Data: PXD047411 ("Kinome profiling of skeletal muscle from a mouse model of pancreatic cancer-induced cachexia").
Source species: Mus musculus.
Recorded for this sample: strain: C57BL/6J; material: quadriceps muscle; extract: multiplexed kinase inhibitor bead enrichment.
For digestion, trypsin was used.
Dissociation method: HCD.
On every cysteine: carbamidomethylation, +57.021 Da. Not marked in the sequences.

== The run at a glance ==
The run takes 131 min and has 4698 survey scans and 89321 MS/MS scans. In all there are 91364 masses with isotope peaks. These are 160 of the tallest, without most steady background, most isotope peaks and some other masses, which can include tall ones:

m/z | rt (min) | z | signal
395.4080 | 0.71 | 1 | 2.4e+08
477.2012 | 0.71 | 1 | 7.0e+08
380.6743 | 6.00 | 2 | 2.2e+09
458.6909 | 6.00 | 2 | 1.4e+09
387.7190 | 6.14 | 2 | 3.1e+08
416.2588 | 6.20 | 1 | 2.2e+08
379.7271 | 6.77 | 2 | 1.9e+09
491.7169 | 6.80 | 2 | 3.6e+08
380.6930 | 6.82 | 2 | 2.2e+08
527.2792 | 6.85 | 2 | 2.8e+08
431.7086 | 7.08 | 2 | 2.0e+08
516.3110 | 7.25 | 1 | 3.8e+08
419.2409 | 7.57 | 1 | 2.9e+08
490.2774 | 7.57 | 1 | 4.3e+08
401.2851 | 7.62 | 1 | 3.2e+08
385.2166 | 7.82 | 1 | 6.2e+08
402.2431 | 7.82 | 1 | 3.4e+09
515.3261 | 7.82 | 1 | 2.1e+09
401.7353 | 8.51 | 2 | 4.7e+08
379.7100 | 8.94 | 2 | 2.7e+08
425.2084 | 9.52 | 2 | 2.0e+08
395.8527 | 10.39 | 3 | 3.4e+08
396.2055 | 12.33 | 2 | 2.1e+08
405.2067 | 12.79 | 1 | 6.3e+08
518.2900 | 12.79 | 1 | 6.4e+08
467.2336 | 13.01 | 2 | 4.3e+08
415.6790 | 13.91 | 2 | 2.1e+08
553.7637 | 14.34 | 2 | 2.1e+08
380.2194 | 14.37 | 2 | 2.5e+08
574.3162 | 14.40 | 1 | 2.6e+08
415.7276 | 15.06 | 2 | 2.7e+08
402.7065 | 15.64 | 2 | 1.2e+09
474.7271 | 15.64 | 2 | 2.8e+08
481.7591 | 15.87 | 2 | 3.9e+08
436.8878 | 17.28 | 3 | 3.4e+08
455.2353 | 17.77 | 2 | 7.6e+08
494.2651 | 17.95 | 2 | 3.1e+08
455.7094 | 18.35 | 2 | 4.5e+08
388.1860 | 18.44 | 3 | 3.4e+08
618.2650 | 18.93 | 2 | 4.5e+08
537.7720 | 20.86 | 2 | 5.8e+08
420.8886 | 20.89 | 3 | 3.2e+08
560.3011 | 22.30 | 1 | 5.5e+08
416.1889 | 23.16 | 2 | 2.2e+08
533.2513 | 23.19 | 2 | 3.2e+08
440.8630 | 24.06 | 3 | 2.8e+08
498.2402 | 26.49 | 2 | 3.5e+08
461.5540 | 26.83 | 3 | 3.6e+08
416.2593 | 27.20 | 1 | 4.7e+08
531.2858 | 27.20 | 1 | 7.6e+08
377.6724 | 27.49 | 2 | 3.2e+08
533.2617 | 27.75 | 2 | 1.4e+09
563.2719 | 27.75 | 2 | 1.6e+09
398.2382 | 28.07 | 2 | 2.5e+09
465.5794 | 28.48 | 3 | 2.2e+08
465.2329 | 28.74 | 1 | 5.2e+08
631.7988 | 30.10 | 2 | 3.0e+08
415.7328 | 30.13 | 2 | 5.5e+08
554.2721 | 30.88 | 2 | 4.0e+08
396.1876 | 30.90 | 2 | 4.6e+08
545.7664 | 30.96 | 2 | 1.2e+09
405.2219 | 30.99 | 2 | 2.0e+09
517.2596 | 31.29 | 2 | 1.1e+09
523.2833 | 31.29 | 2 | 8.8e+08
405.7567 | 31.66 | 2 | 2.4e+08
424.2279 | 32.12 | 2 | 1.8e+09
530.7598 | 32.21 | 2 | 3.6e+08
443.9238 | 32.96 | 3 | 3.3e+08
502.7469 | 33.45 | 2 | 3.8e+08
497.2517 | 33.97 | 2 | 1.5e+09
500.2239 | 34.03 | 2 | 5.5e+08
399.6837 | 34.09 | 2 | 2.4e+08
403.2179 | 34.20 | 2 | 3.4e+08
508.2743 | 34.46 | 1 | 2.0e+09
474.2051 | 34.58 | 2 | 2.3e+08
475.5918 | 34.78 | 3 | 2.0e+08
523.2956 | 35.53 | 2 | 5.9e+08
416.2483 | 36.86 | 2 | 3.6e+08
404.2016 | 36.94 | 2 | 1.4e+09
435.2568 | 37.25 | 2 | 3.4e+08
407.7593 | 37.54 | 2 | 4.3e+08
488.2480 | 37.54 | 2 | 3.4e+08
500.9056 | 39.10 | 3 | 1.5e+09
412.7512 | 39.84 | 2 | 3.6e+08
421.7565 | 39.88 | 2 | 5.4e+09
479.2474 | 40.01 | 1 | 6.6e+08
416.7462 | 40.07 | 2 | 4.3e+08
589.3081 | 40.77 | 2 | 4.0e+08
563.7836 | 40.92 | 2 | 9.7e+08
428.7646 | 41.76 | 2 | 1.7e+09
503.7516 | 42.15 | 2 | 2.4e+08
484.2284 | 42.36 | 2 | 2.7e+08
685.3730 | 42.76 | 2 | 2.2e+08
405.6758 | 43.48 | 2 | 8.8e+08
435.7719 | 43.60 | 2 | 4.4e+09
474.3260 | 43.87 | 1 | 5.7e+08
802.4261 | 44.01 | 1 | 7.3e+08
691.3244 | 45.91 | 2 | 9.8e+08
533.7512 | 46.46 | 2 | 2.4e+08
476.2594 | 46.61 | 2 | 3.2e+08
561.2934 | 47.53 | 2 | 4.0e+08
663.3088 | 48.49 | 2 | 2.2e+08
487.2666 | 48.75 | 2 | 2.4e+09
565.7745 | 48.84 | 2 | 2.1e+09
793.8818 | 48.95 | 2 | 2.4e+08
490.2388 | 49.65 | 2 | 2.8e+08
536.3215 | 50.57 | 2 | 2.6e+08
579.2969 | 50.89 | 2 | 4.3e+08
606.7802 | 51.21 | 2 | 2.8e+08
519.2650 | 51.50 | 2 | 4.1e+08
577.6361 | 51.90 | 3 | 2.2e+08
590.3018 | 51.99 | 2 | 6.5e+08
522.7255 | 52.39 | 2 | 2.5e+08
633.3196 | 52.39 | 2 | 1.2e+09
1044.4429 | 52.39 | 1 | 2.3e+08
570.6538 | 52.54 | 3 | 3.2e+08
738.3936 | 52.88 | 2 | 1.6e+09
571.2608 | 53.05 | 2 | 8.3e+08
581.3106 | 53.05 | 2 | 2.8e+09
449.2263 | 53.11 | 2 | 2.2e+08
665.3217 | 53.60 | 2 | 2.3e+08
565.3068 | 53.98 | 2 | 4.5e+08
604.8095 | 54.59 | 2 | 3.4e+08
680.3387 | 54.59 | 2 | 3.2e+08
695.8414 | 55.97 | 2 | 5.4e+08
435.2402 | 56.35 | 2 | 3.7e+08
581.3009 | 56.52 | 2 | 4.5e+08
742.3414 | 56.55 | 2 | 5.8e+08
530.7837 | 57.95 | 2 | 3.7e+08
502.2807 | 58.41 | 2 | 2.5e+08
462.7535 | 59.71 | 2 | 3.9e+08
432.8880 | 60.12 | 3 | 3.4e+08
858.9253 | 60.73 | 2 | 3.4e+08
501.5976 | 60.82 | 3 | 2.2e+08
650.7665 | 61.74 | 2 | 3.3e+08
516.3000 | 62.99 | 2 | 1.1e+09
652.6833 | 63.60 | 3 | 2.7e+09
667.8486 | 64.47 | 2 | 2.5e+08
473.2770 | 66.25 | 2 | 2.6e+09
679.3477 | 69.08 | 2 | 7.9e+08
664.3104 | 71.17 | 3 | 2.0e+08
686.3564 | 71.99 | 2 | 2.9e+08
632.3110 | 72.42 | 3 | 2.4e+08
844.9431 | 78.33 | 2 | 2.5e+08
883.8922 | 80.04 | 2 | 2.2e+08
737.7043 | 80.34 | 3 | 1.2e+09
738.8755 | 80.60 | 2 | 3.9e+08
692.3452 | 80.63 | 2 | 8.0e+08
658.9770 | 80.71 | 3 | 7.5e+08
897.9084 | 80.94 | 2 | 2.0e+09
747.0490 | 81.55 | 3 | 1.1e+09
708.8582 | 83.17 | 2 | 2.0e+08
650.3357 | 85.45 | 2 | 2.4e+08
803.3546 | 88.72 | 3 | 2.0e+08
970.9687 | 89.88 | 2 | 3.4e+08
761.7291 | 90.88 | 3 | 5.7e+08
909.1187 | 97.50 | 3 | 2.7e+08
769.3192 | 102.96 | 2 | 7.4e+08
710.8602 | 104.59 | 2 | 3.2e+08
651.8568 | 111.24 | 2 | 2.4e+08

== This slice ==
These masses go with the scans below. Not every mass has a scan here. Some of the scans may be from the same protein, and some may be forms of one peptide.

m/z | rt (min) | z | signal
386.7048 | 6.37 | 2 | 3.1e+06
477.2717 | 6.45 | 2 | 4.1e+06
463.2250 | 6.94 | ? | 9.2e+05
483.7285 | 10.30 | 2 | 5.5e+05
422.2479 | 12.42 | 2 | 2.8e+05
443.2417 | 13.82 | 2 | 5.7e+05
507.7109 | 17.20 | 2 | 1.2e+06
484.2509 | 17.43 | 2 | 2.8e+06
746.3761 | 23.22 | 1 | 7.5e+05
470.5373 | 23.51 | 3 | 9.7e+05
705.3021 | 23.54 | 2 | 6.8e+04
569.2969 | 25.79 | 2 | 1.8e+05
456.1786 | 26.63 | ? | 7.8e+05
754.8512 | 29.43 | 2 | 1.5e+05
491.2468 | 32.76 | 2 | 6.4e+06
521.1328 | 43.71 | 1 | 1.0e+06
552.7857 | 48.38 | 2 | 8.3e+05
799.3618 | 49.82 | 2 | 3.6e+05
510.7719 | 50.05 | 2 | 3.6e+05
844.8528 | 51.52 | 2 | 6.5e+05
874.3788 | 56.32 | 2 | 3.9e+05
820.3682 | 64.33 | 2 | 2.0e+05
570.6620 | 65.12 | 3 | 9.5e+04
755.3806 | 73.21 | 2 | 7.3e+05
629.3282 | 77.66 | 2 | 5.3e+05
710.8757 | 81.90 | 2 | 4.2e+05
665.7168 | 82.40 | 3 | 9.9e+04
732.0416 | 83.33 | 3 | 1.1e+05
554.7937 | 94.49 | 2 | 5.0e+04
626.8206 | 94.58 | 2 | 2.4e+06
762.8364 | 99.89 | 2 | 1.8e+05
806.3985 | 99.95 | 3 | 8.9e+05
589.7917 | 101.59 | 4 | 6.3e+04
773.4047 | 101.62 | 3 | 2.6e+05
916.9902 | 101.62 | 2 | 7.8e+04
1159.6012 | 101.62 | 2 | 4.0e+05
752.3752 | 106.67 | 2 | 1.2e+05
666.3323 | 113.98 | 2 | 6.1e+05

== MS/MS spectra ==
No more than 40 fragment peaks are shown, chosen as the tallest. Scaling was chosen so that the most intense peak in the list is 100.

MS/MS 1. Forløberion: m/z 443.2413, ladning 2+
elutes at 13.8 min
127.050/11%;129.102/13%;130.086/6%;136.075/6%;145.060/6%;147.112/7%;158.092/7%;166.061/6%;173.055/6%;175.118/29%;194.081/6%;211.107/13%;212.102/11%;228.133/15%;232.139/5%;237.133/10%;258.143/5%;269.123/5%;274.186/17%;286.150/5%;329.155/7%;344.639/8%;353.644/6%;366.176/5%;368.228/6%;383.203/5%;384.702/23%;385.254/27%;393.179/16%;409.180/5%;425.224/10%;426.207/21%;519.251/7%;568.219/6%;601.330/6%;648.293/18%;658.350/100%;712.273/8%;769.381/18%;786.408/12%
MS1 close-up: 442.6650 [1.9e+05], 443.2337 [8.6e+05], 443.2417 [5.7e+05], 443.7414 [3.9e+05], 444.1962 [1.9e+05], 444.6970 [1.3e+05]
Labelled peaks: y(1) +R at 175.118 | y(3) +PI at 385.254 | y(5) +SE at 601.330 | y(6) +G at 658.350 | y(7) +Q at 786.408 | b(2) +VQ at 228.133 | y(1)-NH3 at 158.092 | y(3)-NH3 at 368.228 | y(7)-NH3 at 769.381 | y(7)-H2O^2+ at 384.702 | b(2)-NH3 at 211.107 | internal GS-H2O at 127.050 | internal GS at 145.060
Match: VQGSEPIR
Assignment confidence: 99%
Not ruled out: nothing close

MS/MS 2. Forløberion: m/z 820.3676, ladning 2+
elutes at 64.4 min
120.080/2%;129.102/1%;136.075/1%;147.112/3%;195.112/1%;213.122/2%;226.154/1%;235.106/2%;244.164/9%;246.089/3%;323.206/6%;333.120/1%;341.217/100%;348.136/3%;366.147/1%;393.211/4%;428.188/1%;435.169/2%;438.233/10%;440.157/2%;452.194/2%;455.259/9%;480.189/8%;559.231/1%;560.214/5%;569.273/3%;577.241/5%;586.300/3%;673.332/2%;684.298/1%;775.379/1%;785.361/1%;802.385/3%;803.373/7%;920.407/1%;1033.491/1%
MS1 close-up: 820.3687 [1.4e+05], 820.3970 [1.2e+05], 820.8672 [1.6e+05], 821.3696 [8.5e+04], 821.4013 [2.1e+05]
Labelled peaks: y(4) at 428.188 | y(8) at 920.407 | y(9) +I at 1033.491 | y(8)-NH3^2+ at 452.194 | Imm-Y at 136.075
Match: SGGNYQISYLENSAH
Assignment confidence: 60%
Not ruled out: another sequence or form, 40%

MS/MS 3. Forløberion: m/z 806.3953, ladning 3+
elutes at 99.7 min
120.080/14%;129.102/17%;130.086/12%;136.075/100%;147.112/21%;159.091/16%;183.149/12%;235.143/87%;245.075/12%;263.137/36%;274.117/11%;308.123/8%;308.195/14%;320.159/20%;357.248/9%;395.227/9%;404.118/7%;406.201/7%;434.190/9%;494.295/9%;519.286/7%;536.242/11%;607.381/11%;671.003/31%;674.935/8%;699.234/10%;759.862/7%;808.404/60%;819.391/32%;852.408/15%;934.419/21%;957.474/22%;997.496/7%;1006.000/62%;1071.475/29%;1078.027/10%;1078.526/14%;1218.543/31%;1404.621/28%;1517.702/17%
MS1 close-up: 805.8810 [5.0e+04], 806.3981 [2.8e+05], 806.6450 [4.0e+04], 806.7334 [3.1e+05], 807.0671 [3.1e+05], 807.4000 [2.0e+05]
Labelled peaks: y(4) at 406.201 | y(5) +I at 519.286 | y(8) +GNE at 819.391 | y(9) +D at 934.419 | y(10) +H at 1071.475 | y(10)^2+ at 536.242 | y(11) +F at 1218.543 | y(12) +W at 1404.621 | y(13) +L at 1517.702 | y(15)^2+ +SV at 852.408 | y(17)^2+ +PI at 957.474 | y(18)^2+ +P at 1006.000 | y(20)^2+ +GS at 1078.027 | b(2) +VY at 263.137 | b(3) +G at 320.159 | b(18)-H2O^2+ at 997.496 | a(2) at 235.143 | internal YGS at 308.123 | internal PPI at 308.195 | internal SPPI at 395.227 | internal PPISV at 494.295 | internal PPISVL at 607.381 | Imm-F at 120.080 | Imm-Y at 136.075 | Imm-W at 159.091 | y(20)^2+ 13C at 1078.526
Match: VYGSPPISVLWFHDGNEISSGR
Assignment confidence: 99%
Not ruled out: nothing close

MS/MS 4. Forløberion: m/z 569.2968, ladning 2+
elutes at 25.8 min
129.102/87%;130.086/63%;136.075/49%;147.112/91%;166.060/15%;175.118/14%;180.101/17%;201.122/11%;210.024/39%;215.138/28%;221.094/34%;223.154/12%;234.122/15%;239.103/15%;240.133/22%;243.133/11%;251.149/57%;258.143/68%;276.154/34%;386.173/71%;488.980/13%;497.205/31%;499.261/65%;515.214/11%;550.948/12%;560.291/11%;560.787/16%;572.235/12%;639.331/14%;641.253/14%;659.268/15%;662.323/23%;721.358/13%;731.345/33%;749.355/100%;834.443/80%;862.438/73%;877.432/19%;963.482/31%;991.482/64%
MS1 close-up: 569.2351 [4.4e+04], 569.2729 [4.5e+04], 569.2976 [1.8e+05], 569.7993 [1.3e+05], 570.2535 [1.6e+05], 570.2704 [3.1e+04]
Labelled peaks: y(1) +K at 147.112 | y(2) +E at 276.154 | y(5) +YSI at 639.331 | b(4) at 499.261 | b(5) +Y at 662.323 | b(6) +S at 749.355 | b(7) +I at 862.438 | b(8) +E at 991.482 | y(1)-H2O at 129.102 | y(1)-NH3 at 130.086 | y(2)-H2O at 258.143 | y(8)-H2O at 963.482 | b(6)-H2O at 731.345 | a(6) at 721.358 | a(7) at 834.443 | parent-H2O^2+ at 560.291 | parent-NH3^2+ at 560.787 | internal SI at 201.122 | internal IE-CO at 215.138 | internal IE at 243.133 | Imm-Y at 136.075
Match: RLNDYSIEK
Assignment confidence: 99%
Not ruled out: nothing close

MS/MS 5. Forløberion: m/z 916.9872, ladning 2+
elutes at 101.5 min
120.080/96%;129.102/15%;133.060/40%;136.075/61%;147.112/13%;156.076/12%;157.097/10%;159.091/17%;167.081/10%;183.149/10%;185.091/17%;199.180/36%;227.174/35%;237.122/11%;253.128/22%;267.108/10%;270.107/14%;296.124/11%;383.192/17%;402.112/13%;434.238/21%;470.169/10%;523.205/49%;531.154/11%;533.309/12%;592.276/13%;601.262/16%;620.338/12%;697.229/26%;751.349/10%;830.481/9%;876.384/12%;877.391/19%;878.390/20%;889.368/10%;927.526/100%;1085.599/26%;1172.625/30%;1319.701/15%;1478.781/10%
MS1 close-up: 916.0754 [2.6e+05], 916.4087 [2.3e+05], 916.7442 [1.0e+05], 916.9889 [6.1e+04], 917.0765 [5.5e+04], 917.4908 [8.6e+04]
Labelled peaks: y(1) +K at 147.112 | y(3) +TW at 434.238 | y(4) +V at 533.309 | y(5) +S at 620.338 | y(7) +PI at 830.481 | y(8) +P at 927.526 | y(10) +GT at 1085.599 | y(11) +S at 1172.625 | y(12) +F at 1319.701 | b(2) +IL at 227.174 | y(1)-H2O at 129.102 | a(2) at 199.180 | Imm-F at 120.080 | Imm-W at 159.091
Match: ILEGTFSGTPPISVTWK
Assignment confidence: 99%
Not ruled out: nothing close

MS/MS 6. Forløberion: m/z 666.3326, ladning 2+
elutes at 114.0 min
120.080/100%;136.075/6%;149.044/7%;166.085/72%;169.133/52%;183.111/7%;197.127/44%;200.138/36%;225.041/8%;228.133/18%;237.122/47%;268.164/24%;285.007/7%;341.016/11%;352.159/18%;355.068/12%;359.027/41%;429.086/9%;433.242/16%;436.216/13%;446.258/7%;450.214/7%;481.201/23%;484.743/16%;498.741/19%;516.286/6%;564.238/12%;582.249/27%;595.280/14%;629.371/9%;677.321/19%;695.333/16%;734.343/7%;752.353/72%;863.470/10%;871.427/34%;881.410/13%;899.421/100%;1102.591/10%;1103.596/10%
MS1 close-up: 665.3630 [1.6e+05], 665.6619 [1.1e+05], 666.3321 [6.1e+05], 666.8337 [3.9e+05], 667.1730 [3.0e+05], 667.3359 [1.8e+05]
Labelled peaks: y(1) +F at 166.085 | y(2) +A at 237.122 | y(4) +PV at 433.242 | b(3) +DVH at 352.159 | b(4) +E at 481.201 | b(5) +T at 582.249 | b(6) +L at 695.333 | b(7) +G at 752.353 | b(8) +F at 899.421 | b(8)^2+ at 450.214 | b(9)^2+ +P at 498.741 | b(5)-H2O at 564.238 | b(6)-H2O at 677.321 | b(7)-H2O at 734.343 | b(8)-H2O at 881.410 | a(8) at 871.427 | internal PV-CO at 169.133 | internal PV at 197.127 | internal PVA at 268.164 | Imm-F at 120.080
Match: DVHETLGFPVAF
Assignment confidence: 99%
Not ruled out: nothing close

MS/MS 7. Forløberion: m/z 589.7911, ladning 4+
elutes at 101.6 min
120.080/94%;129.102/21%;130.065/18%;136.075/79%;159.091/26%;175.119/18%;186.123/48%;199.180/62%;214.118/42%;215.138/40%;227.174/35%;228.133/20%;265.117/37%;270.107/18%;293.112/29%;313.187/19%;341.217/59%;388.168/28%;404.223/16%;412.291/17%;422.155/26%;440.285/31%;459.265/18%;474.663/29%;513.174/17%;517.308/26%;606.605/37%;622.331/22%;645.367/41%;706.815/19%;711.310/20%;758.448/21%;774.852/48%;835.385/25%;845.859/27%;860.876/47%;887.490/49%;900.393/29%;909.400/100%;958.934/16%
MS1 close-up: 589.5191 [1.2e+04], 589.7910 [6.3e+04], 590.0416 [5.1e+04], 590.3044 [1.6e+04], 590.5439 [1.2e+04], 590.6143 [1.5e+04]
Labelled peaks: y(14)^2+ at 774.852 | y(16)^2+ +GD at 860.876 | y(17)^2+ +P at 909.400 | y(18)^2+ +V at 958.934 | b(2) +II at 227.174 | b(3) +N at 341.217 | b(4) +V at 440.285 | y(1)-H2O at 129.102 | y(2)-H2O at 186.123 | y(17)-H2O^2+ at 900.393 | a(2) at 199.180 | a(4) at 412.291 | internal NV at 214.118 | internal IN at 228.133 | internal PGD at 270.107 | internal NVV at 313.187 | Imm-F at 120.080 | Imm-Y at 136.075
Match: IINVVPGDSGVYSFEVQNPVGK with a calcium ion in place of two protons (+37.947 Da) (unlocalised)
Assignment confidence: 40%
Not ruled out: another sequence or form, 60%

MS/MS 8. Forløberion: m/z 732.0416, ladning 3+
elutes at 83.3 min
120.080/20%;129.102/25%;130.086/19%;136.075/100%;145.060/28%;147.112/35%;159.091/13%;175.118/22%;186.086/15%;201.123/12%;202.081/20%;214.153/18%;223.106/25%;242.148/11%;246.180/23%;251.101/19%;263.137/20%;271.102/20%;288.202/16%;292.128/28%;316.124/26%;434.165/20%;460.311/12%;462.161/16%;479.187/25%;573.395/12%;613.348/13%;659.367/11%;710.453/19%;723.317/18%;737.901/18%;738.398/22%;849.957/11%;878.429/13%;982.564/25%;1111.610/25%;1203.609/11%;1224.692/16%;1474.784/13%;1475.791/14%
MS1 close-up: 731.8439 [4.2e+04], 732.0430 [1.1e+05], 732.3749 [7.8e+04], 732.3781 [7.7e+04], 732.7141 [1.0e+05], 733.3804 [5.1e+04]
Labelled peaks: y(1) +K at 147.112 | y(2) +V at 246.180 | y(4) +TI at 460.311 | y(5) +L at 573.395 | y(6) +H at 710.453 | y(9) +NSA at 982.564 | y(10) +E at 1111.610 | y(11) +L at 1224.692 | y(13) +SY at 1474.784 | y(13)^2+ at 737.901 | b(2) +SG at 145.060 | b(3) +G at 202.081 | b(4) +N at 316.124 | b(5) +Y at 479.187 | y(1)-H2O at 129.102 | y(1)-NH3 at 130.086 | y(15)-NH3^2+ at 849.957 | b(5)-NH3 at 462.161 | internal IS at 201.123 | internal QI-CO at 214.153 | internal SY-CO at 223.106 | internal QI at 242.148 | internal SY at 251.101 | internal YQ at 292.128 | Imm-Y at 136.075 | y(13)^2+ 13C at 738.398 | y(13) 13C at 1475.791
Match: SGGNYQISYLENSAHLTIVK
Assignment confidence: 99%
Not ruled out: nothing close

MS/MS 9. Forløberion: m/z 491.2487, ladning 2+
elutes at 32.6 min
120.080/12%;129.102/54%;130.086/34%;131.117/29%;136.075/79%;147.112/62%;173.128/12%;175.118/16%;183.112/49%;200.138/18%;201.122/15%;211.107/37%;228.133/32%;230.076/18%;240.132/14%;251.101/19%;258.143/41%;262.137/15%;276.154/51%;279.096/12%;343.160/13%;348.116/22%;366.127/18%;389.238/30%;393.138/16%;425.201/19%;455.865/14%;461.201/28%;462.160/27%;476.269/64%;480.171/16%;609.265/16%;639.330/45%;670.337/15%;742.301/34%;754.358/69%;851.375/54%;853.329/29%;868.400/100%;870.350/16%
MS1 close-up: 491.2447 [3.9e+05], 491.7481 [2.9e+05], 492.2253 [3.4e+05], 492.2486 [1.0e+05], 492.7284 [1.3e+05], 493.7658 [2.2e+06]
Compared with scan 4, this peptide measures about 156.10 Da lighter. Shared peaks include that scan's y(1), y(2) and y(5). Shifted by that mass: scan 4's b(4) to 343.160 (b(3) here).
Labelled peaks: y(1) +K at 147.112 | y(2) +E at 276.154 | y(3) +I at 389.238 | y(4) +S at 476.269 | y(5) +Y at 639.330 | y(6) +D at 754.358 | y(7) +N at 868.400 | b(2) +LN at 228.133 | b(3) +D at 343.160 | y(1)-H2O at 129.102 | y(1)-NH3 at 130.086 | y(2)-H2O at 258.143 | y(7)-NH3 at 851.375 | b(2)-NH3 at 211.107 | a(2) at 200.138 | internal SI-CO at 173.128 | internal SI-H2O at 183.112 | internal SI at 201.122 | internal ND at 230.076 | internal YS at 251.101 | internal DY at 279.096 | internal DYS-H2O at 348.116 | internal DYS at 366.127 | internal NDY at 393.138 | internal NDYS at 480.171 | Imm-Y at 136.075
Match: LNDYSIEK
Assignment confidence: 99%
Not ruled out: nothing close

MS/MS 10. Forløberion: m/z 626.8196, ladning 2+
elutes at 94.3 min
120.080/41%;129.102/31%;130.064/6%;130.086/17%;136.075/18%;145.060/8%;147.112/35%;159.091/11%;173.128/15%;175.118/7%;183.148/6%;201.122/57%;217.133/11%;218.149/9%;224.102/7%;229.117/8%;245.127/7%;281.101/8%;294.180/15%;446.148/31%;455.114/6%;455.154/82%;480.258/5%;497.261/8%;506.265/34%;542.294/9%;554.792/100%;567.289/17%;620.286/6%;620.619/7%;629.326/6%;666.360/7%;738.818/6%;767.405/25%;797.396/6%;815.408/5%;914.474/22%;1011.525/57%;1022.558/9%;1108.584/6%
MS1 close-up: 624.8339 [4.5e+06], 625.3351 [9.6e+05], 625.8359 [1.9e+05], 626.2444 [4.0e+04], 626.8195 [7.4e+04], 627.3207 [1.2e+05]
Labelled peaks: y(1) +K at 147.112 | y(2) +F at 294.180 | y(3) +W at 480.258 | y(4) +S at 567.289 | y(5) +V at 666.360 | y(6) +T at 767.405 | y(7) +F at 914.474 | y(8) +P at 1011.525 | y(8)^2+ at 506.265 | y(9) +P at 1108.584 | y(9)^2+ at 554.792 | b(2) +GS at 145.060 | y(1)-H2O at 129.102 | y(1)-NH3 at 130.086 | y(8)-H2O^2+ at 497.261 | b(3)-H2O at 224.102 | internal TV-CO at 173.128 | internal TV at 201.122 | internal PF-CO at 217.133 | internal PF at 245.127 | internal PPFTV at 542.294 | internal PPFTVS at 629.326 | Imm-F at 120.080 | Imm-W at 159.091
Match: GSPPFTVSWFK
Assignment confidence: 99%
Not ruled out: nothing close

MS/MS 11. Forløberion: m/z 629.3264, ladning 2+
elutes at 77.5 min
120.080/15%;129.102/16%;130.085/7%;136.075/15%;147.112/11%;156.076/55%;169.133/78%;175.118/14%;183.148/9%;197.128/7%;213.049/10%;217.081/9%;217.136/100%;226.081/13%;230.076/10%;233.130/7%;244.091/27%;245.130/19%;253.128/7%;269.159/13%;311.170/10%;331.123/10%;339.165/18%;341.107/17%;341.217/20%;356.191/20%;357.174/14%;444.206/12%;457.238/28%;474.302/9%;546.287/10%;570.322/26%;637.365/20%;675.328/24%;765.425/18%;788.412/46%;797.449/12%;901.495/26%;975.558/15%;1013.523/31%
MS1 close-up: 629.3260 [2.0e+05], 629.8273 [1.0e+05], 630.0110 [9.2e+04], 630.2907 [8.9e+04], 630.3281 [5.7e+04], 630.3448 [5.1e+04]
Labelled peaks: y(1) +H at 156.076 | y(2) +I at 269.159 | y(3) +S at 356.191 | y(4) +T at 457.238 | y(5) +L at 570.322 | y(7) +NL at 797.449 | y(9) +SE at 1013.523 | b(2) +IM at 245.130 | a(2) at 217.136 | internal SEN at 331.123 | internal ENL-H2O at 339.165 | internal NLL at 341.217 | internal ENL at 357.174 | internal SENL at 444.206
Match: IMSENLLTSIH
Assignment confidence: 99%
Not ruled out: nothing close

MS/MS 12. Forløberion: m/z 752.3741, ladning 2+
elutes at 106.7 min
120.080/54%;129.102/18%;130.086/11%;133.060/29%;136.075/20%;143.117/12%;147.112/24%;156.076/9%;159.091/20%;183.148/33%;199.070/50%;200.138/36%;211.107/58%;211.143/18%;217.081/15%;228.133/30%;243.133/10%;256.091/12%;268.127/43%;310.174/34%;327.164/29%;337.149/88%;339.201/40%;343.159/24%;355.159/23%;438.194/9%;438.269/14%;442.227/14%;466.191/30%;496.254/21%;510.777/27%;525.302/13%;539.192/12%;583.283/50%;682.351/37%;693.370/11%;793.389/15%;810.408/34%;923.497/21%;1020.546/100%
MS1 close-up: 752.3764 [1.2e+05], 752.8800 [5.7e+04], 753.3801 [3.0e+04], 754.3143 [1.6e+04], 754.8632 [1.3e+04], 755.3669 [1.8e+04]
Labelled peaks: y(1) +K at 147.112 | y(2) +Y at 310.174 | y(3) +W at 496.254 | y(4) +S at 583.283 | y(5) +V at 682.351 | y(6) +Q at 810.408 | y(7) +L at 923.497 | y(8) +P at 1020.546 | y(8)^2+ at 510.777 | b(2) +IN[-17.0265] at 211.107 | b(3) +G at 268.127 | b(4) +S at 355.159 | y(1)-H2O at 129.102 | y(1)-NH3 at 130.086 | y(6)-NH3 at 793.389 | b(4)-H2O at 337.149 | b(5)-H2O at 466.191 | a(4) at 327.164 | internal PL-CO at 183.148 | internal SE-H2O at 199.070 | internal QV-CO at 200.138 | internal PL at 211.143 | internal SE at 217.081 | internal QV at 228.133 | internal PLQ at 339.201 | internal PLQV at 438.269 | internal PLQVS at 525.302 | Imm-Y at 136.075 | Imm-W at 159.091
Match: IN[-17.0265]GSEPLQVSWYK
Assignment confidence: 70%
Not ruled out: another sequence or form, 30%

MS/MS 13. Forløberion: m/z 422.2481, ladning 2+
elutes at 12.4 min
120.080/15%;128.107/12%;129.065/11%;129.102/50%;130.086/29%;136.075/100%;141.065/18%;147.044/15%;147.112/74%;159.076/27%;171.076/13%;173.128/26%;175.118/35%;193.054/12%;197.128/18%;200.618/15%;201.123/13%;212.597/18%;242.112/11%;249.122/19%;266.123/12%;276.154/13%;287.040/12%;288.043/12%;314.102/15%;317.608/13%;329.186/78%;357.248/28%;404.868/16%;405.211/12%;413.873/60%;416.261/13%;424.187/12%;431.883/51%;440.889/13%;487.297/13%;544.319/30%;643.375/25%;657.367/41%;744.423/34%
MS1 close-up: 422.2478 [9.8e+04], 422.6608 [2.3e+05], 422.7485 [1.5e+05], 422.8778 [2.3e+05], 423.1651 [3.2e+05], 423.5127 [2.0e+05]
Labelled peaks: y(1) +K at 147.112 | y(3) +PI at 357.248 | y(6) +GTQ at 643.375 | y(7) +T at 744.423 | b(2) +VT at 201.123 | y(1)-H2O at 129.102 | y(1)-NH3 at 130.086 | a(2) at 173.128
Match: VTGTQPIK
Assignment confidence: 95%
Not ruled out: nothing close

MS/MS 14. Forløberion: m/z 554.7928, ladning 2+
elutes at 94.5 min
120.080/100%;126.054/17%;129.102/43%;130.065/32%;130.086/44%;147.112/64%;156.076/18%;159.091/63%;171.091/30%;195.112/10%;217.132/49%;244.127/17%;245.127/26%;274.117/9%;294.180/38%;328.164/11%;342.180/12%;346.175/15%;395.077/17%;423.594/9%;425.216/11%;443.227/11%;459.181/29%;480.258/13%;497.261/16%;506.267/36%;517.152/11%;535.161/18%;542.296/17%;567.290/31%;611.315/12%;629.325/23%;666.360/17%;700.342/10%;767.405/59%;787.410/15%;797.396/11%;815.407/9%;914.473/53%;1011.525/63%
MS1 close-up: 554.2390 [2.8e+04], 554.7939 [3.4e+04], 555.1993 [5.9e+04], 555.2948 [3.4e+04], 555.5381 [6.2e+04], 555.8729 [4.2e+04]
Relative to scan 10, the neutral mass is about 144.05 Da lighter. The peaks in common include that scan's y(2), y(3), y(4), y(5), y(6), y(7), y(8) and y(8)^2+.
Labelled peaks: y(1) +K at 147.112 | y(2) +F at 294.180 | y(3) +W at 480.258 | y(4) +S at 567.290 | y(5) +V at 666.360 | y(6) +T at 767.405 | y(7) +F at 914.473 | y(8) +P at 1011.525 | y(8)^2+ at 506.267 | b(2) +PP at 195.112 | b(3) +F at 342.180 | b(4) +T at 443.227 | b(5) +V at 542.296 | b(6) +S at 629.325 | b(7) +W at 815.407 | y(1)-H2O at 129.102 | y(1)-NH3 at 130.086 | y(8)-H2O^2+ at 497.261 | b(4)-H2O at 425.216 | b(6)-H2O at 611.315 | b(7)-H2O at 797.396 | a(7) at 787.410 | internal PF-CO at 217.132 | internal PF at 245.127 | internal SW at 274.117 | internal PFT-H2O at 328.164 | internal PFT at 346.175 | Imm-F at 120.080 | Imm-W at 159.091
Match: PPFTVSWFK
Assignment confidence: 99%
Not ruled out: nothing close

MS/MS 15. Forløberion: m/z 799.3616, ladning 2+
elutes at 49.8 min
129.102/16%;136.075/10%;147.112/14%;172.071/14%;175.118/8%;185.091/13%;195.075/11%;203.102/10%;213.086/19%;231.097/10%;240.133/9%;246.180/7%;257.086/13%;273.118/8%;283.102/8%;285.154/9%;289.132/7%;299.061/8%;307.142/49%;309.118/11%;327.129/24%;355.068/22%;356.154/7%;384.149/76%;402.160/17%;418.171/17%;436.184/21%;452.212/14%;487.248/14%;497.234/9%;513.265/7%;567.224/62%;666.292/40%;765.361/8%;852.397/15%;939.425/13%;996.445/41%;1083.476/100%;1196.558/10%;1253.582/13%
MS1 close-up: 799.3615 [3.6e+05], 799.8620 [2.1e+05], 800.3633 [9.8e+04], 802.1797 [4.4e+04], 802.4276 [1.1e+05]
Labelled peaks: y(1) +K at 147.112 | y(2) +C at 307.142 | y(3) +E at 436.184 | y(4) +M at 567.224 | y(5) +V at 666.292 | y(6) +V at 765.361 | y(7) +S at 852.397 | y(8) +S at 939.425 | y(9) +G at 996.445 | y(10) +S at 1083.476 | y(11) +L at 1196.558 | y(12) +G at 1253.582 | b(2) +ET at 231.097 | b(4) +NG at 402.160 | y(1)-H2O at 129.102 | y(2)-H2O at 289.132 | y(3)-H2O at 418.171 | b(2)-H2O at 213.086 | b(3)-H2O at 327.129 | b(4)-H2O at 384.149 | b(5)-H2O at 497.234 | a(2) at 203.102 | internal NG at 172.071 | internal TNG at 273.118 | internal NGL at 285.154
Match: ETNGLSGSSVVMECK
Assignment confidence: 99%
Not ruled out: nothing close

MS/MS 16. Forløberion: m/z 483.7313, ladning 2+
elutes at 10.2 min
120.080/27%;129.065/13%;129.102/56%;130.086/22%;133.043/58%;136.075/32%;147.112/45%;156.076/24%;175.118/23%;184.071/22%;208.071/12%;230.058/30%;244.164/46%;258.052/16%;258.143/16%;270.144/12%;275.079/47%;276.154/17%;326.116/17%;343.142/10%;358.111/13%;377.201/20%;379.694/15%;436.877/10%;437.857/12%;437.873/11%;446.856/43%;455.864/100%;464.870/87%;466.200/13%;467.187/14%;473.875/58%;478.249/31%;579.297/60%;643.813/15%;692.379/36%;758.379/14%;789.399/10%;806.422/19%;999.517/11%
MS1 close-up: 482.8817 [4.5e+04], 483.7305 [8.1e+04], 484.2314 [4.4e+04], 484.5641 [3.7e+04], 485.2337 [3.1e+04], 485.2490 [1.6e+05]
Labelled peaks: y(1) +K at 147.112 | y(2) +E at 276.154 | y(3) +T at 377.201 | y(4) +T at 478.249 | y(5) +T at 579.297 | y(6) +I at 692.379 | y(7) +N at 806.422 | b(2) +CN at 275.079 | y(1)-H2O at 129.102 | y(1)-NH3 at 130.086 | y(2)-H2O at 258.143 | y(7)-NH3 at 789.399 | b(2)-NH3 at 258.052 | a(1) at 133.043
Match: CNITTTEK
Assignment confidence: 99%
Not ruled out: nothing close

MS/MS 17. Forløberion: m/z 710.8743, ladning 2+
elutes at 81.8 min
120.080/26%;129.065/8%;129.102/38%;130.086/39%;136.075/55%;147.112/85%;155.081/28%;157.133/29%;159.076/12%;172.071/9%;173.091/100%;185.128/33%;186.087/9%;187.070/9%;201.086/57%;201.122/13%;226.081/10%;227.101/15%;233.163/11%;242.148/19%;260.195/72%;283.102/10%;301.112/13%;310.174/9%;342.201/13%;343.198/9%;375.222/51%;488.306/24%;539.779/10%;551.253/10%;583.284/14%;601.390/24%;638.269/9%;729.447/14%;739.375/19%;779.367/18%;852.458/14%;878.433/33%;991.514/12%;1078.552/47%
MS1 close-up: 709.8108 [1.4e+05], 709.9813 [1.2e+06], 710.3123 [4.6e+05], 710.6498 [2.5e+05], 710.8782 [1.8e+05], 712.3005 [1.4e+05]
Labelled peaks: y(1) +K at 147.112 | y(2) +Y at 310.174 | y(4) +SW at 583.284 | y(6) +GV at 739.375 | y(7) +I at 852.458 | y(9) +PE at 1078.552 | y(9)^2+ at 539.779 | b(2) +LA at 185.128 | b(3) +G at 242.148 | b(4) +T at 343.198 | y(1)-H2O at 129.102 | y(1)-NH3 at 130.086 | a(2) at 157.133 | Imm-Y at 136.075
Match: LAGTPEIGVSWYK
Assignment confidence: 99%
Not ruled out: nothing close

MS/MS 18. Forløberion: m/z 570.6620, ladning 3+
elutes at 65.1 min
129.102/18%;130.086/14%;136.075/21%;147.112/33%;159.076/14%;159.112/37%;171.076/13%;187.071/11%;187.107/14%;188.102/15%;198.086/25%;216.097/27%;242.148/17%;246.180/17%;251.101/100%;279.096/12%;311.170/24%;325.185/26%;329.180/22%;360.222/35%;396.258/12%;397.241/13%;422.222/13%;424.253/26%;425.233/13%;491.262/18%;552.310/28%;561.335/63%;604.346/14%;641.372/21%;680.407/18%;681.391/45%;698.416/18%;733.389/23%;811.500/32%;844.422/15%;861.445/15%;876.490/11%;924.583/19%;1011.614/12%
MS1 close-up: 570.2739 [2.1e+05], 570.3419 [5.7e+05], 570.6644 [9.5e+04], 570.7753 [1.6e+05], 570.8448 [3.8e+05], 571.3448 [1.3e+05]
Labelled peaks: y(1) +K at 147.112 | y(12)^2+ at 641.372 | b(2) +SV at 187.107 | y(1)-H2O at 129.102 | y(1)-NH3 at 130.086 | a(2) at 159.112
Match: SVLEPAAIVEKPESIK
Assignment confidence: 45%
Not ruled out: another sequence or form, 55%

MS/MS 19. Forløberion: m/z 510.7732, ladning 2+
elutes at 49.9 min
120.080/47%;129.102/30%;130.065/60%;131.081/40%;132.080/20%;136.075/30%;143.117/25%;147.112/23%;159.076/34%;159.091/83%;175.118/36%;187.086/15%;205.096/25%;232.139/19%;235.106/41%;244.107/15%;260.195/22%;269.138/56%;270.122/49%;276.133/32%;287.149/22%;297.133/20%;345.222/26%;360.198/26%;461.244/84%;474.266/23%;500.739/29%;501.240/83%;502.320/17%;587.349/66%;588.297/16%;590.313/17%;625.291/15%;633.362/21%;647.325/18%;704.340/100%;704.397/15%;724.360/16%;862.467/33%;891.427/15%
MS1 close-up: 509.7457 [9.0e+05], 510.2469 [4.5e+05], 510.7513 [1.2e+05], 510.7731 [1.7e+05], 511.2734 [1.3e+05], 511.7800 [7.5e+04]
Labelled peaks: y(1) +K at 147.112 | y(2) +L at 260.195 | y(4) +LE at 502.320 | y(5) +M at 633.362 | y(6) +A at 704.397 | y(8) +GT at 862.467 | b(2) +AS at 159.076 | y(1)-H2O at 129.102 | a(2) at 131.081
Match: ASGTAMLELK
Assignment confidence: 90%
Not ruled out: nothing close

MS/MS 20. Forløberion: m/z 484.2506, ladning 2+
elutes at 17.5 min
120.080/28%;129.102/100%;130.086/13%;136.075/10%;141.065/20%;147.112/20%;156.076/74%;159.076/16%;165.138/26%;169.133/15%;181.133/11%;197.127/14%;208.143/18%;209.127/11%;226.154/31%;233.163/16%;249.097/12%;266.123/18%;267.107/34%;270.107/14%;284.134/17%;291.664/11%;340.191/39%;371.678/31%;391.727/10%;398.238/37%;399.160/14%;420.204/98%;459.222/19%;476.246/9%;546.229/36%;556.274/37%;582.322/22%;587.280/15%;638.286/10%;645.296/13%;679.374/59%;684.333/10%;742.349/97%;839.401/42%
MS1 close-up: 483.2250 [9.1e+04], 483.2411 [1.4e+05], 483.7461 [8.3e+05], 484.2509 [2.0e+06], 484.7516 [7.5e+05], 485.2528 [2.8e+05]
Labelled peaks: y(1) +H at 156.076 | y(2) +Q at 284.134 | y(3) +D at 399.160 | y(4) +F at 546.229 | y(5) +V at 645.296 | y(6) +P at 742.349 | y(6)^2+ at 371.678 | y(7) +P at 839.401 | y(7)^2+ at 420.204 | b(2) +KP at 226.154 | y(2)-H2O at 266.123 | y(2)-NH3 at 267.107 | b(2)-H2O at 208.143 | b(2)-NH3 at 209.127 | internal PV-CO at 169.133 | internal PV at 197.127 | internal PVFD at 459.222 | internal PPVFD at 556.274 | internal PVFDQ at 587.280 | internal PPVFDQ at 684.333 | Imm-F at 120.080
Match: KPPVFDQH
Assignment confidence: 99%
Not ruled out: nothing close

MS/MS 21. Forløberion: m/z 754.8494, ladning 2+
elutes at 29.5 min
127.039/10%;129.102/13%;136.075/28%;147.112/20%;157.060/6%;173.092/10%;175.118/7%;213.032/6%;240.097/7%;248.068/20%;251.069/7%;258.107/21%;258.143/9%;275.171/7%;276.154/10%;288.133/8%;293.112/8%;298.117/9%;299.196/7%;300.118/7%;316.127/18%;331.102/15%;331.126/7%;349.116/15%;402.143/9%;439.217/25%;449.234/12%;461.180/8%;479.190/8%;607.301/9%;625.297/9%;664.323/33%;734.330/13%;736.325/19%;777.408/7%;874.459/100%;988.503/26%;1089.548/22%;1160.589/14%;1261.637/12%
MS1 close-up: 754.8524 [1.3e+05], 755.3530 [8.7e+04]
Labelled peaks: y(1) +K at 147.112 | y(3) +GA at 275.171 | y(5) +SS at 449.234 | y(7) +SA at 607.301 | y(8) +G at 664.323 | y(9) +I at 777.408 | y(10) +P at 874.459 | y(11) +N at 988.503 | y(12) +T at 1089.548 | y(13) +A at 1160.589 | y(14) +T at 1261.637 | b(2) +SC at 248.068 | b(3) +T at 349.116 | y(1)-H2O at 129.102 | y(3)-NH3 at 258.143 | b(3)-H2O at 331.102 | b(4)-H2O at 402.143 | internal TA at 173.092
Match: SCTATNPIGSASSGAK
Assignment confidence: 99%
Not ruled out: nothing close

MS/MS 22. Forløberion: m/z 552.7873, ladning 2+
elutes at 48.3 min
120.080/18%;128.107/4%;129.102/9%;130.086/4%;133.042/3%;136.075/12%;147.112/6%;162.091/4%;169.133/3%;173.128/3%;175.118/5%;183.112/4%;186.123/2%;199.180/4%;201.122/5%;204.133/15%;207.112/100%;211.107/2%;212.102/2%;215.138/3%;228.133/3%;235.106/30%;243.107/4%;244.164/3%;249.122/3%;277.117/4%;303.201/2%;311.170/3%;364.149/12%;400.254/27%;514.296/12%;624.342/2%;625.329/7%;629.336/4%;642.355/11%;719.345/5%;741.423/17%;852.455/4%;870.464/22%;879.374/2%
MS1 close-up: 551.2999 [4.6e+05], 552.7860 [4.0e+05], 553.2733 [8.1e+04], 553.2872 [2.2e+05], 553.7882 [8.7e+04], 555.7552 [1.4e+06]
Labelled peaks: y(1) +K at 147.112 | y(2) +G at 204.133 | y(3) +V at 303.201 | y(4) +P at 400.254 | y(5) +N at 514.296 | y(6) +Q at 642.355 | y(7) +V at 741.423 | y(8) +E at 870.464 | b(2) +SF at 235.106 | b(3) +E at 364.149 | y(1)-H2O at 129.102 | y(1)-NH3 at 130.086 | y(2)-H2O at 186.123 | y(6)-NH3 at 625.329 | y(8)-H2O at 852.455 | a(2) at 207.112 | internal NP at 212.102 | internal VQ at 228.133 | internal QN at 243.107 | internal FE-CO at 249.122 | internal FE at 277.117 | internal NPV at 311.170 | Imm-F at 120.080
Match: SFEVQNPVGK
Assignment confidence: 99%
Not ruled out: nothing close

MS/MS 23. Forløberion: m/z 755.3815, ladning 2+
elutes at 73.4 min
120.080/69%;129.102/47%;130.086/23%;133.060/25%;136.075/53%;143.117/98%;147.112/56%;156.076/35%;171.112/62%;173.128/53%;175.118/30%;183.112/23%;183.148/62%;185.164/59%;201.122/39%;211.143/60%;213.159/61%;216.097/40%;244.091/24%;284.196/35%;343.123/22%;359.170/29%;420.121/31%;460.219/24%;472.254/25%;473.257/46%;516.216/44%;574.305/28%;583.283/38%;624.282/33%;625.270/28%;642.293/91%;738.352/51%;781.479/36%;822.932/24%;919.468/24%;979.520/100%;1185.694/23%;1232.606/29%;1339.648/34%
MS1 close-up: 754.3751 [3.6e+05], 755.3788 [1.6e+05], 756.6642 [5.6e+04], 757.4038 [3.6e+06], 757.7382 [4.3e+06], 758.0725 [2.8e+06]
Labelled peaks: y(1) +K at 147.112 | y(4) +SWY at 583.283 | y(8) at 979.520 | y(12) at 1339.648 | b(2) +AV at 171.112 | y(1)-H2O at 129.102 | y(1)-NH3 at 130.086 | a(2) at 143.117 | internal SVSW at 460.219 | Imm-Y at 136.075
Match: AVSGSEPISVSWYK
Assignment confidence: 80%
Not ruled out: another sequence or form, 20%

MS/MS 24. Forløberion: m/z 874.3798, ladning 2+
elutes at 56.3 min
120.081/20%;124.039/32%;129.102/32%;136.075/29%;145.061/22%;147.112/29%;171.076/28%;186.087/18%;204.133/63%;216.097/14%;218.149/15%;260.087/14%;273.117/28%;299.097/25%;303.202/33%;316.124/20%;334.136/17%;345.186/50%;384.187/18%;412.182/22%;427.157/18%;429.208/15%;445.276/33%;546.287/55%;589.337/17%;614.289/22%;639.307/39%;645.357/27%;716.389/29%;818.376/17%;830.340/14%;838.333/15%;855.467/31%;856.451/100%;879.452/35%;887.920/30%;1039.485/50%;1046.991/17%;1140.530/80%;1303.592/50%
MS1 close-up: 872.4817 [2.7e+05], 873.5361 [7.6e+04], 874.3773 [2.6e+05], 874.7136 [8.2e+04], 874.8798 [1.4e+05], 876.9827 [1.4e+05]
Labelled peaks: y(1) +K at 147.112 | y(2) +G at 204.133 | y(3) +V at 303.202 | y(5) +NE at 546.287 | y(6) +V at 645.357 | y(7) +A at 716.389 | y(8) +Y at 879.452 | y(9) +C at 1039.485 | y(10) +T at 1140.530 | y(11) +Y at 1303.592 | b(3) +GDS at 260.087 | y(1)-H2O at 129.102 | b(4)-H2O at 299.097 | b(5)-H2O at 427.157 | a(2) at 145.061 | internal GQ at 186.087 | internal SGQ at 273.117 | Imm-Y at 136.075
Match: GDSGQYTCYAVNEVGK
Assignment confidence: 99%
Not ruled out: nothing close

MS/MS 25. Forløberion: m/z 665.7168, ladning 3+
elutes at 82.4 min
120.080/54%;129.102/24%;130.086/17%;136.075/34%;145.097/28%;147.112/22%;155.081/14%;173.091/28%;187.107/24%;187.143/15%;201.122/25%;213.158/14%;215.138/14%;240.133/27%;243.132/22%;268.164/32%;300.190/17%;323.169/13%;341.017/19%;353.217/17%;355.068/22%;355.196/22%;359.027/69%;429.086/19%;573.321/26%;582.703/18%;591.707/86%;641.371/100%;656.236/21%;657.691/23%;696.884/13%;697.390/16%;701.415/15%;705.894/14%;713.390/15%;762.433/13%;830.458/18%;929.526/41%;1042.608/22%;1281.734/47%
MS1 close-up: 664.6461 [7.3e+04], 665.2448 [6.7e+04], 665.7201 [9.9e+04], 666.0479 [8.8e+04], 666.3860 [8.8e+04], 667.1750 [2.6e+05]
Labelled peaks: y(1) +K at 147.112 | y(5) at 573.321 | y(6) +K at 701.415 | y(7) +E at 830.458 | y(8) +V at 929.526 | y(9) +I at 1042.608 | y(12) +PAA at 1281.734 | y(12)^2+ at 641.371 | y(13)^2+ +E at 705.894 | y(14)^2+ +L at 762.433 | b(2) +AT at 173.091 | y(1)-H2O at 129.102 | y(1)-NH3 at 130.086 | y(13)-H2O^2+ at 696.884 | b(2)-H2O at 155.081 | b(3)-H2O at 268.164 | b(4)-H2O at 355.196 | a(2) at 145.097 | internal SV at 187.107 | internal TL-CO at 187.143 | internal LS at 201.122 | internal VL at 213.158 | internal TL at 215.138 | internal PAA at 240.133 | internal LE at 243.132 | internal LSV at 300.190 | internal PAAI at 353.217 | y(13)-H2O^2+ 13C at 697.390
Match: ATLSVLEPAAIVEKPESIK
Assignment confidence: 99%
Not ruled out: nothing close

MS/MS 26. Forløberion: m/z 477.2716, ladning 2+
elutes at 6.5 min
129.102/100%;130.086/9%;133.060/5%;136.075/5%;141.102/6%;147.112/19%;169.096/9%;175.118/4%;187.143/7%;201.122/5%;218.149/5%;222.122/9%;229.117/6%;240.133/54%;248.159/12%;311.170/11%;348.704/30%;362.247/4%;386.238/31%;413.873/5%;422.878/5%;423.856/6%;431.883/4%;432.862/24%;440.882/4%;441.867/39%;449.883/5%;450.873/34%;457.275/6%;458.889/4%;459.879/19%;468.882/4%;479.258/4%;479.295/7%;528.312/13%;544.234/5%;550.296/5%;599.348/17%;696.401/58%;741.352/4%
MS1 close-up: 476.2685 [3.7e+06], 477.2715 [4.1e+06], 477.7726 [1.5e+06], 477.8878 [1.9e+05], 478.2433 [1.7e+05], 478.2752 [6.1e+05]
Labelled peaks: y(1) +K at 147.112 | y(2) +A at 218.149 | y(4) +PA at 386.238 | y(5) +A at 457.275 | y(6) +A at 528.312 | y(7) +A at 599.348 | y(8) +P at 696.401 | y(8)^2+ at 348.704 | y(1)-H2O at 129.102 | y(1)-NH3 at 130.086 | y(2)-NH3 at 201.122 | b(2)-H2O at 240.133 | b(5)-H2O at 479.258 | b(6)-H2O at 550.296 | internal PA-CO at 141.102 | internal PA at 169.096 | internal PAAA at 311.170
Match: EKPAAAPAAK
Assignment confidence: 99%
Not ruled out: nothing close

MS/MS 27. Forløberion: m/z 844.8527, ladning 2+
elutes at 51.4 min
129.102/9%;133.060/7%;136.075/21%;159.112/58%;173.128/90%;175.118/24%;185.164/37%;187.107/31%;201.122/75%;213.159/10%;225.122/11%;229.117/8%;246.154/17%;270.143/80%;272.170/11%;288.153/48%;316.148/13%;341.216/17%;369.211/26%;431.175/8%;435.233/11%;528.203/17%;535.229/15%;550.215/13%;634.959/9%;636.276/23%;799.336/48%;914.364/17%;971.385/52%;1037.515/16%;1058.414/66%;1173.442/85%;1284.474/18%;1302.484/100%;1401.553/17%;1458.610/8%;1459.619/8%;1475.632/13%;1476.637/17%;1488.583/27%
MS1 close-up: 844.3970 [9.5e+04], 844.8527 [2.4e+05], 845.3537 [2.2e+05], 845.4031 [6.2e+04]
Labelled peaks: y(1) +R at 175.118 | y(2) +A at 246.154 | y(4) +CE at 535.229 | y(5) +T at 636.276 | y(6) +Y at 799.336 | y(7) +D at 914.364 | y(8) +G at 971.385 | y(9) +S at 1058.414 | y(10) +D at 1173.442 | y(11) +E at 1302.484 | y(12) +V at 1401.553 | y(13) +S at 1488.583 | b(2) +SL at 201.122 | b(3) +S at 288.153 | y(11)-H2O at 1284.474 | b(3)-H2O at 270.143 | b(4)-H2O at 369.211 | a(2) at 173.128 | internal SV-CO at 159.112 | internal SV at 187.107 | internal VE at 229.117 | internal SVE at 316.148 | internal SVED at 431.175 | Imm-Y at 136.075
Match: SLSVEDSGDYTCEAR
Assignment confidence: 99%
Not ruled out: nothing close

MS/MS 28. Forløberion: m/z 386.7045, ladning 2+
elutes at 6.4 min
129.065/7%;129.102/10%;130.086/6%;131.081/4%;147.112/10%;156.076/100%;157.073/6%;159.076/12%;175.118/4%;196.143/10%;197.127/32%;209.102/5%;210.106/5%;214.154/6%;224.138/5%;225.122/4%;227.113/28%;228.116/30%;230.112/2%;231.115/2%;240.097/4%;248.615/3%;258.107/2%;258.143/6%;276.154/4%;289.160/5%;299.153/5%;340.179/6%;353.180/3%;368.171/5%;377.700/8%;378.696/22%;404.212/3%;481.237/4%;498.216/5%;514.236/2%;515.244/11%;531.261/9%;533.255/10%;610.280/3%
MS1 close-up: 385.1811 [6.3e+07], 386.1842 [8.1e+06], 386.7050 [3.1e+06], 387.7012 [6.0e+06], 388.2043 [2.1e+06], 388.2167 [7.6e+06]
Labelled peaks: y(1) +R at 175.118 | y(3) +GG at 289.160 | y(5) +NQ at 531.261 | y(5)-NH3 at 514.236 | b(2)-H2O at 224.138 | b(2)-NH3 at 225.122 | a(2) at 214.154 | parent-H2O^2+ at 377.700
Match: QLNQGGR
Assignment confidence: 90%
Not ruled out: nothing close

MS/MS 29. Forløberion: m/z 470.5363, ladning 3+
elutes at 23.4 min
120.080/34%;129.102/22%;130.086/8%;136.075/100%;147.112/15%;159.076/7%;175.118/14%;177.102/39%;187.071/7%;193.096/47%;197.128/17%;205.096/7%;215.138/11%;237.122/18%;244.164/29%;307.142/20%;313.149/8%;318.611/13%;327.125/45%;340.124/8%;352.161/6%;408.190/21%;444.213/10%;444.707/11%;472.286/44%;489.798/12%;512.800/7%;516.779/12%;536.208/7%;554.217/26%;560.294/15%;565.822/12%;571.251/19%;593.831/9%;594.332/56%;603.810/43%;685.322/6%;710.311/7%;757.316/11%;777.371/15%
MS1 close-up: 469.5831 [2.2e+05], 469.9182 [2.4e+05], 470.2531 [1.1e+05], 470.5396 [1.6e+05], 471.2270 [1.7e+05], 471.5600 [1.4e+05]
Labelled peaks: y(1) +K at 147.112 | y(2) +C at 307.142 | y(3) +T at 408.190 | y(4) +Y at 571.251 | y(6) +GE at 757.316 | b(3) +VDH at 352.161 | b(5) +SD at 554.217 | b(7) +VG at 710.311 | y(1)-H2O at 129.102 | y(1)-NH3 at 130.086 | b(5)-H2O at 536.208 | internal DHS at 340.124 | Imm-Y at 136.075
Match: VDHSDVGEYTCK
Assignment confidence: 99%
Not ruled out: nothing close

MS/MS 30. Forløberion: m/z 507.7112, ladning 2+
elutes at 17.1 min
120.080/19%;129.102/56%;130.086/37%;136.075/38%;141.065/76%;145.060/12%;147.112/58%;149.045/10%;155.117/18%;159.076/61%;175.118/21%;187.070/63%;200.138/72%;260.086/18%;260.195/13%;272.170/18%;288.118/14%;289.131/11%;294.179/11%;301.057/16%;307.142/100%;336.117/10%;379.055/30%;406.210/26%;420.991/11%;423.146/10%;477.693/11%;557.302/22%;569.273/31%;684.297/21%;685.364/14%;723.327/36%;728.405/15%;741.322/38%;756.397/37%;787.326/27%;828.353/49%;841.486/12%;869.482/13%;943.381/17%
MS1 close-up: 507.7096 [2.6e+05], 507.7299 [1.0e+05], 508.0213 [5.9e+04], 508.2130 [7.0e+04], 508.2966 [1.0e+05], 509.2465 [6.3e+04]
Labelled peaks: y(1) +K at 147.112 | y(2) +C at 307.142 | y(3) +V at 406.210 | y(4) +Y at 569.273 | y(5) +D at 684.297 | y(6) +G at 741.322 | y(7) +S at 828.353 | y(8) +D at 943.381 | b(2) +AD at 187.070 | y(1)-H2O at 129.102 | y(1)-NH3 at 130.086 | y(2)-H2O at 289.131 | a(2) at 159.076 | internal SG at 145.060 | internal DSG at 260.086 | internal GDY at 336.117 | internal SGDY at 423.146 | Imm-Y at 136.075
Match: ADSGDYVCK
Assignment confidence: 99%
Not ruled out: nothing close

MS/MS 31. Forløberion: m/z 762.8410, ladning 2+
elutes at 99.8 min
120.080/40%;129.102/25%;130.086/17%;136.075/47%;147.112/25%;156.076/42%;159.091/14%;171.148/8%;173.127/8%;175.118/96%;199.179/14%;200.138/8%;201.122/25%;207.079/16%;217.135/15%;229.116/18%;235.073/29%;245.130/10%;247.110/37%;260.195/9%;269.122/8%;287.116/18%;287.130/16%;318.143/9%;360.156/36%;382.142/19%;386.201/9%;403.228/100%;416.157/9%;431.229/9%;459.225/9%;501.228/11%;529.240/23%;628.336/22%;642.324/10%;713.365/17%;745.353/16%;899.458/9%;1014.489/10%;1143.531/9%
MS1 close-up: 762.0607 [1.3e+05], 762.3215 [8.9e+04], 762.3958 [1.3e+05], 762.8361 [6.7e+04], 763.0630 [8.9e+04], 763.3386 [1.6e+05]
Labelled peaks: y(1) +H at 156.076 | y(2) +M at 287.116 | y(3) +E at 416.157 | y(4) +L at 529.240 | y(5) +I at 642.324 | y(6) +A at 713.365 | y(8) +SV at 899.458 | y(9) +D at 1014.489 | y(10) +E at 1143.531 | b(2) +M[+15.9949]S at 235.073 | b(3) +F at 382.142 | b(3)-CH4SO at 318.143 | a(2) at 207.079 | Imm-F at 120.080
Match: M[+15.9949]SFEDSVAILEMH
Assignment confidence: 99%
Not ruled out: nothing close

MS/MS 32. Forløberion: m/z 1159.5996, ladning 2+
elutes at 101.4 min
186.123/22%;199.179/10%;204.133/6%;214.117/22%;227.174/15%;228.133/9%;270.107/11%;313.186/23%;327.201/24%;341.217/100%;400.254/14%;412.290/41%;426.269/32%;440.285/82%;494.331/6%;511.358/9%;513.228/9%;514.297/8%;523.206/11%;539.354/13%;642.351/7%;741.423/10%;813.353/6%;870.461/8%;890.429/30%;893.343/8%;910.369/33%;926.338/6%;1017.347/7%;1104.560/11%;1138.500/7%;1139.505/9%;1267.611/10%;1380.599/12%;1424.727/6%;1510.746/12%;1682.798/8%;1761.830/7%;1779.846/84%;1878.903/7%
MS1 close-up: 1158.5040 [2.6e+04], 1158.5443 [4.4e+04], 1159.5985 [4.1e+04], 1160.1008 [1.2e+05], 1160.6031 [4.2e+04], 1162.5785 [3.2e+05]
Compared with scan 22, the neutral mass is about 1213.62 Da heavier. The peaks in common include that scan's y(2), y(4), y(5), y(6), y(7) and y(8).
Labelled peaks: y(2) +GK at 204.133 | y(4) +PV at 400.254 | y(5) +N at 514.297 | y(6) +Q at 642.351 | y(7) +V at 741.423 | y(8) +E at 870.461 | y(10) +SF at 1104.560 | y(11) +Y at 1267.611 | y(14) +SGV at 1510.746 | y(16) +GD at 1682.798 | y(17) +P at 1779.846 | y(17)^2+ at 890.429 | y(18) +V at 1878.903 | b(2) +II at 227.174 | b(3) +N at 341.217 | b(4) +V at 440.285 | b(5) +V at 539.354 | y(2)-H2O at 186.123 | y(17)-H2O at 1761.830 | a(2) at 199.179 | a(4) at 412.290 | a(5) at 511.358 | internal NV at 214.117 | internal IN at 228.133 | internal PGD at 270.107 | internal NVV at 313.186 | internal INV at 327.201 | internal INVV at 426.269 | internal PGDSGV at 513.228
Match: IINVVPGDSGVYSFEVQNPVGK
Assignment confidence: 99%
Not ruled out: nothing close

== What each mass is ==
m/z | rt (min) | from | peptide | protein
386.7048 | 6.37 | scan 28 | QLNQGGR | Ttn
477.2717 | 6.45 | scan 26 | EKPAAAPAAK | Ttn
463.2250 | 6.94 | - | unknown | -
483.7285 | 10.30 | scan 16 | CNITTTEK | Ttn
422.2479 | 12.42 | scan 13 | VTGTQPIK | Ttn
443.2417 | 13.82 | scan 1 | VQGSEPIR | Ttn
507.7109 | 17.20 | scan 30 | ADSGDYVCK | Ttn
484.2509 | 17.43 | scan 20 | KPPVFDQH | Ttn
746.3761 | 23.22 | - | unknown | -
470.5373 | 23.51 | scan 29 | VDHSDVGEYTCK | Ttn
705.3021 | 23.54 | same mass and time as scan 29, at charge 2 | VDHSDVGEYTCK | Ttn
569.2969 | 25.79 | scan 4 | RLNDYSIEK | Ttn
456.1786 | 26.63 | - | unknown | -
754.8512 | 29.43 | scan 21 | SCTATNPIGSASSGAK | Ttn
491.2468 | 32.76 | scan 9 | LNDYSIEK | Ttn
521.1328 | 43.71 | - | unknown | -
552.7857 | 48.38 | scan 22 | SFEVQNPVGK | Ttn
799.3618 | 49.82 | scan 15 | ETNGLSGSSVVMECK | Ttn
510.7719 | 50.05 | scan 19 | ASGTAMLELK | Ttn
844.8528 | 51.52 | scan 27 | SLSVEDSGDYTCEAR | Ttn
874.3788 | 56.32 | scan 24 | GDSGQYTCYAVNEVGK | Ttn
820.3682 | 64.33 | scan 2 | SGGNYQISYLENSAH (uncertain) | Ttn, if the peptide is right
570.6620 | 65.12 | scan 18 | SVLEPAAIVEKPESIK (only a guess) | Ttn, if the peptide is right
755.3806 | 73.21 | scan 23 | AVSGSEPISVSWYK (uncertain) | Ttn, if the peptide is right
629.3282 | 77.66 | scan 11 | IMSENLLTSIH | Ttn
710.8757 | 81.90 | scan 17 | LAGTPEIGVSWYK | Ttn
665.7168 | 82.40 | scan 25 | ATLSVLEPAAIVEKPESIK | Ttn
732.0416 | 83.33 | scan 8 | SGGNYQISYLENSAHLTIVK | Ttn
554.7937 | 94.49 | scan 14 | PPFTVSWFK | Ttn
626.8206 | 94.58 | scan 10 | GSPPFTVSWFK | Ttn
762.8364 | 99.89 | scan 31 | M[+15.9949]SFEDSVAILEMH | Ttn
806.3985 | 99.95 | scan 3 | VYGSPPISVLWFHDGNEISSGR | Ttn
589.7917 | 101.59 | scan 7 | IINVVPGDSGVYSFEVQNPVGK with a calcium ion in place of two protons (+37.947 Da) (unlocalised) (only a guess) | Ttn, if the peptide is right
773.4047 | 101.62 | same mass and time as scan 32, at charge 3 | IINVVPGDSGVYSFEVQNPVGK | Ttn
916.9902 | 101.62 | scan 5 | ILEGTFSGTPPISVTWK | Ttn
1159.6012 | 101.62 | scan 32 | IINVVPGDSGVYSFEVQNPVGK | Ttn
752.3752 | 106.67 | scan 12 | IN[-17.0265]GSEPLQVSWYK (uncertain) | Ttn, if the peptide is right
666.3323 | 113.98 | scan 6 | DVHETLGFPVAF | Ttn

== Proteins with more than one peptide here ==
- Scans 1, 3, 4, 5, 6, 8, 9, 10, 11, 13, 14, 15, 16, 17, 19, 20, 21, 22, 24, 25, 26, 27, 28, 29, 30, 31 and 32: 27 peptides of Titin (Ttn, A2ASS6). These scans cover residues 7970-7981, 8012-8023, 8242-8269, 8335-8345, 8466-8484, 8533-8554, 8578-8614, 8688-8698, 8761-8769, 8774-8790, 8802-8809, 8872-8884, 9016-9031, 9064-9071, 9083-9102, 9106-9121, 9232-9239, 9257-9264, 9285-9294, 9299-9307, 9325-9334 and 9382-9388 of its 35213 residues. Scans 2, 7, 12, 18 and 23 may belong here too.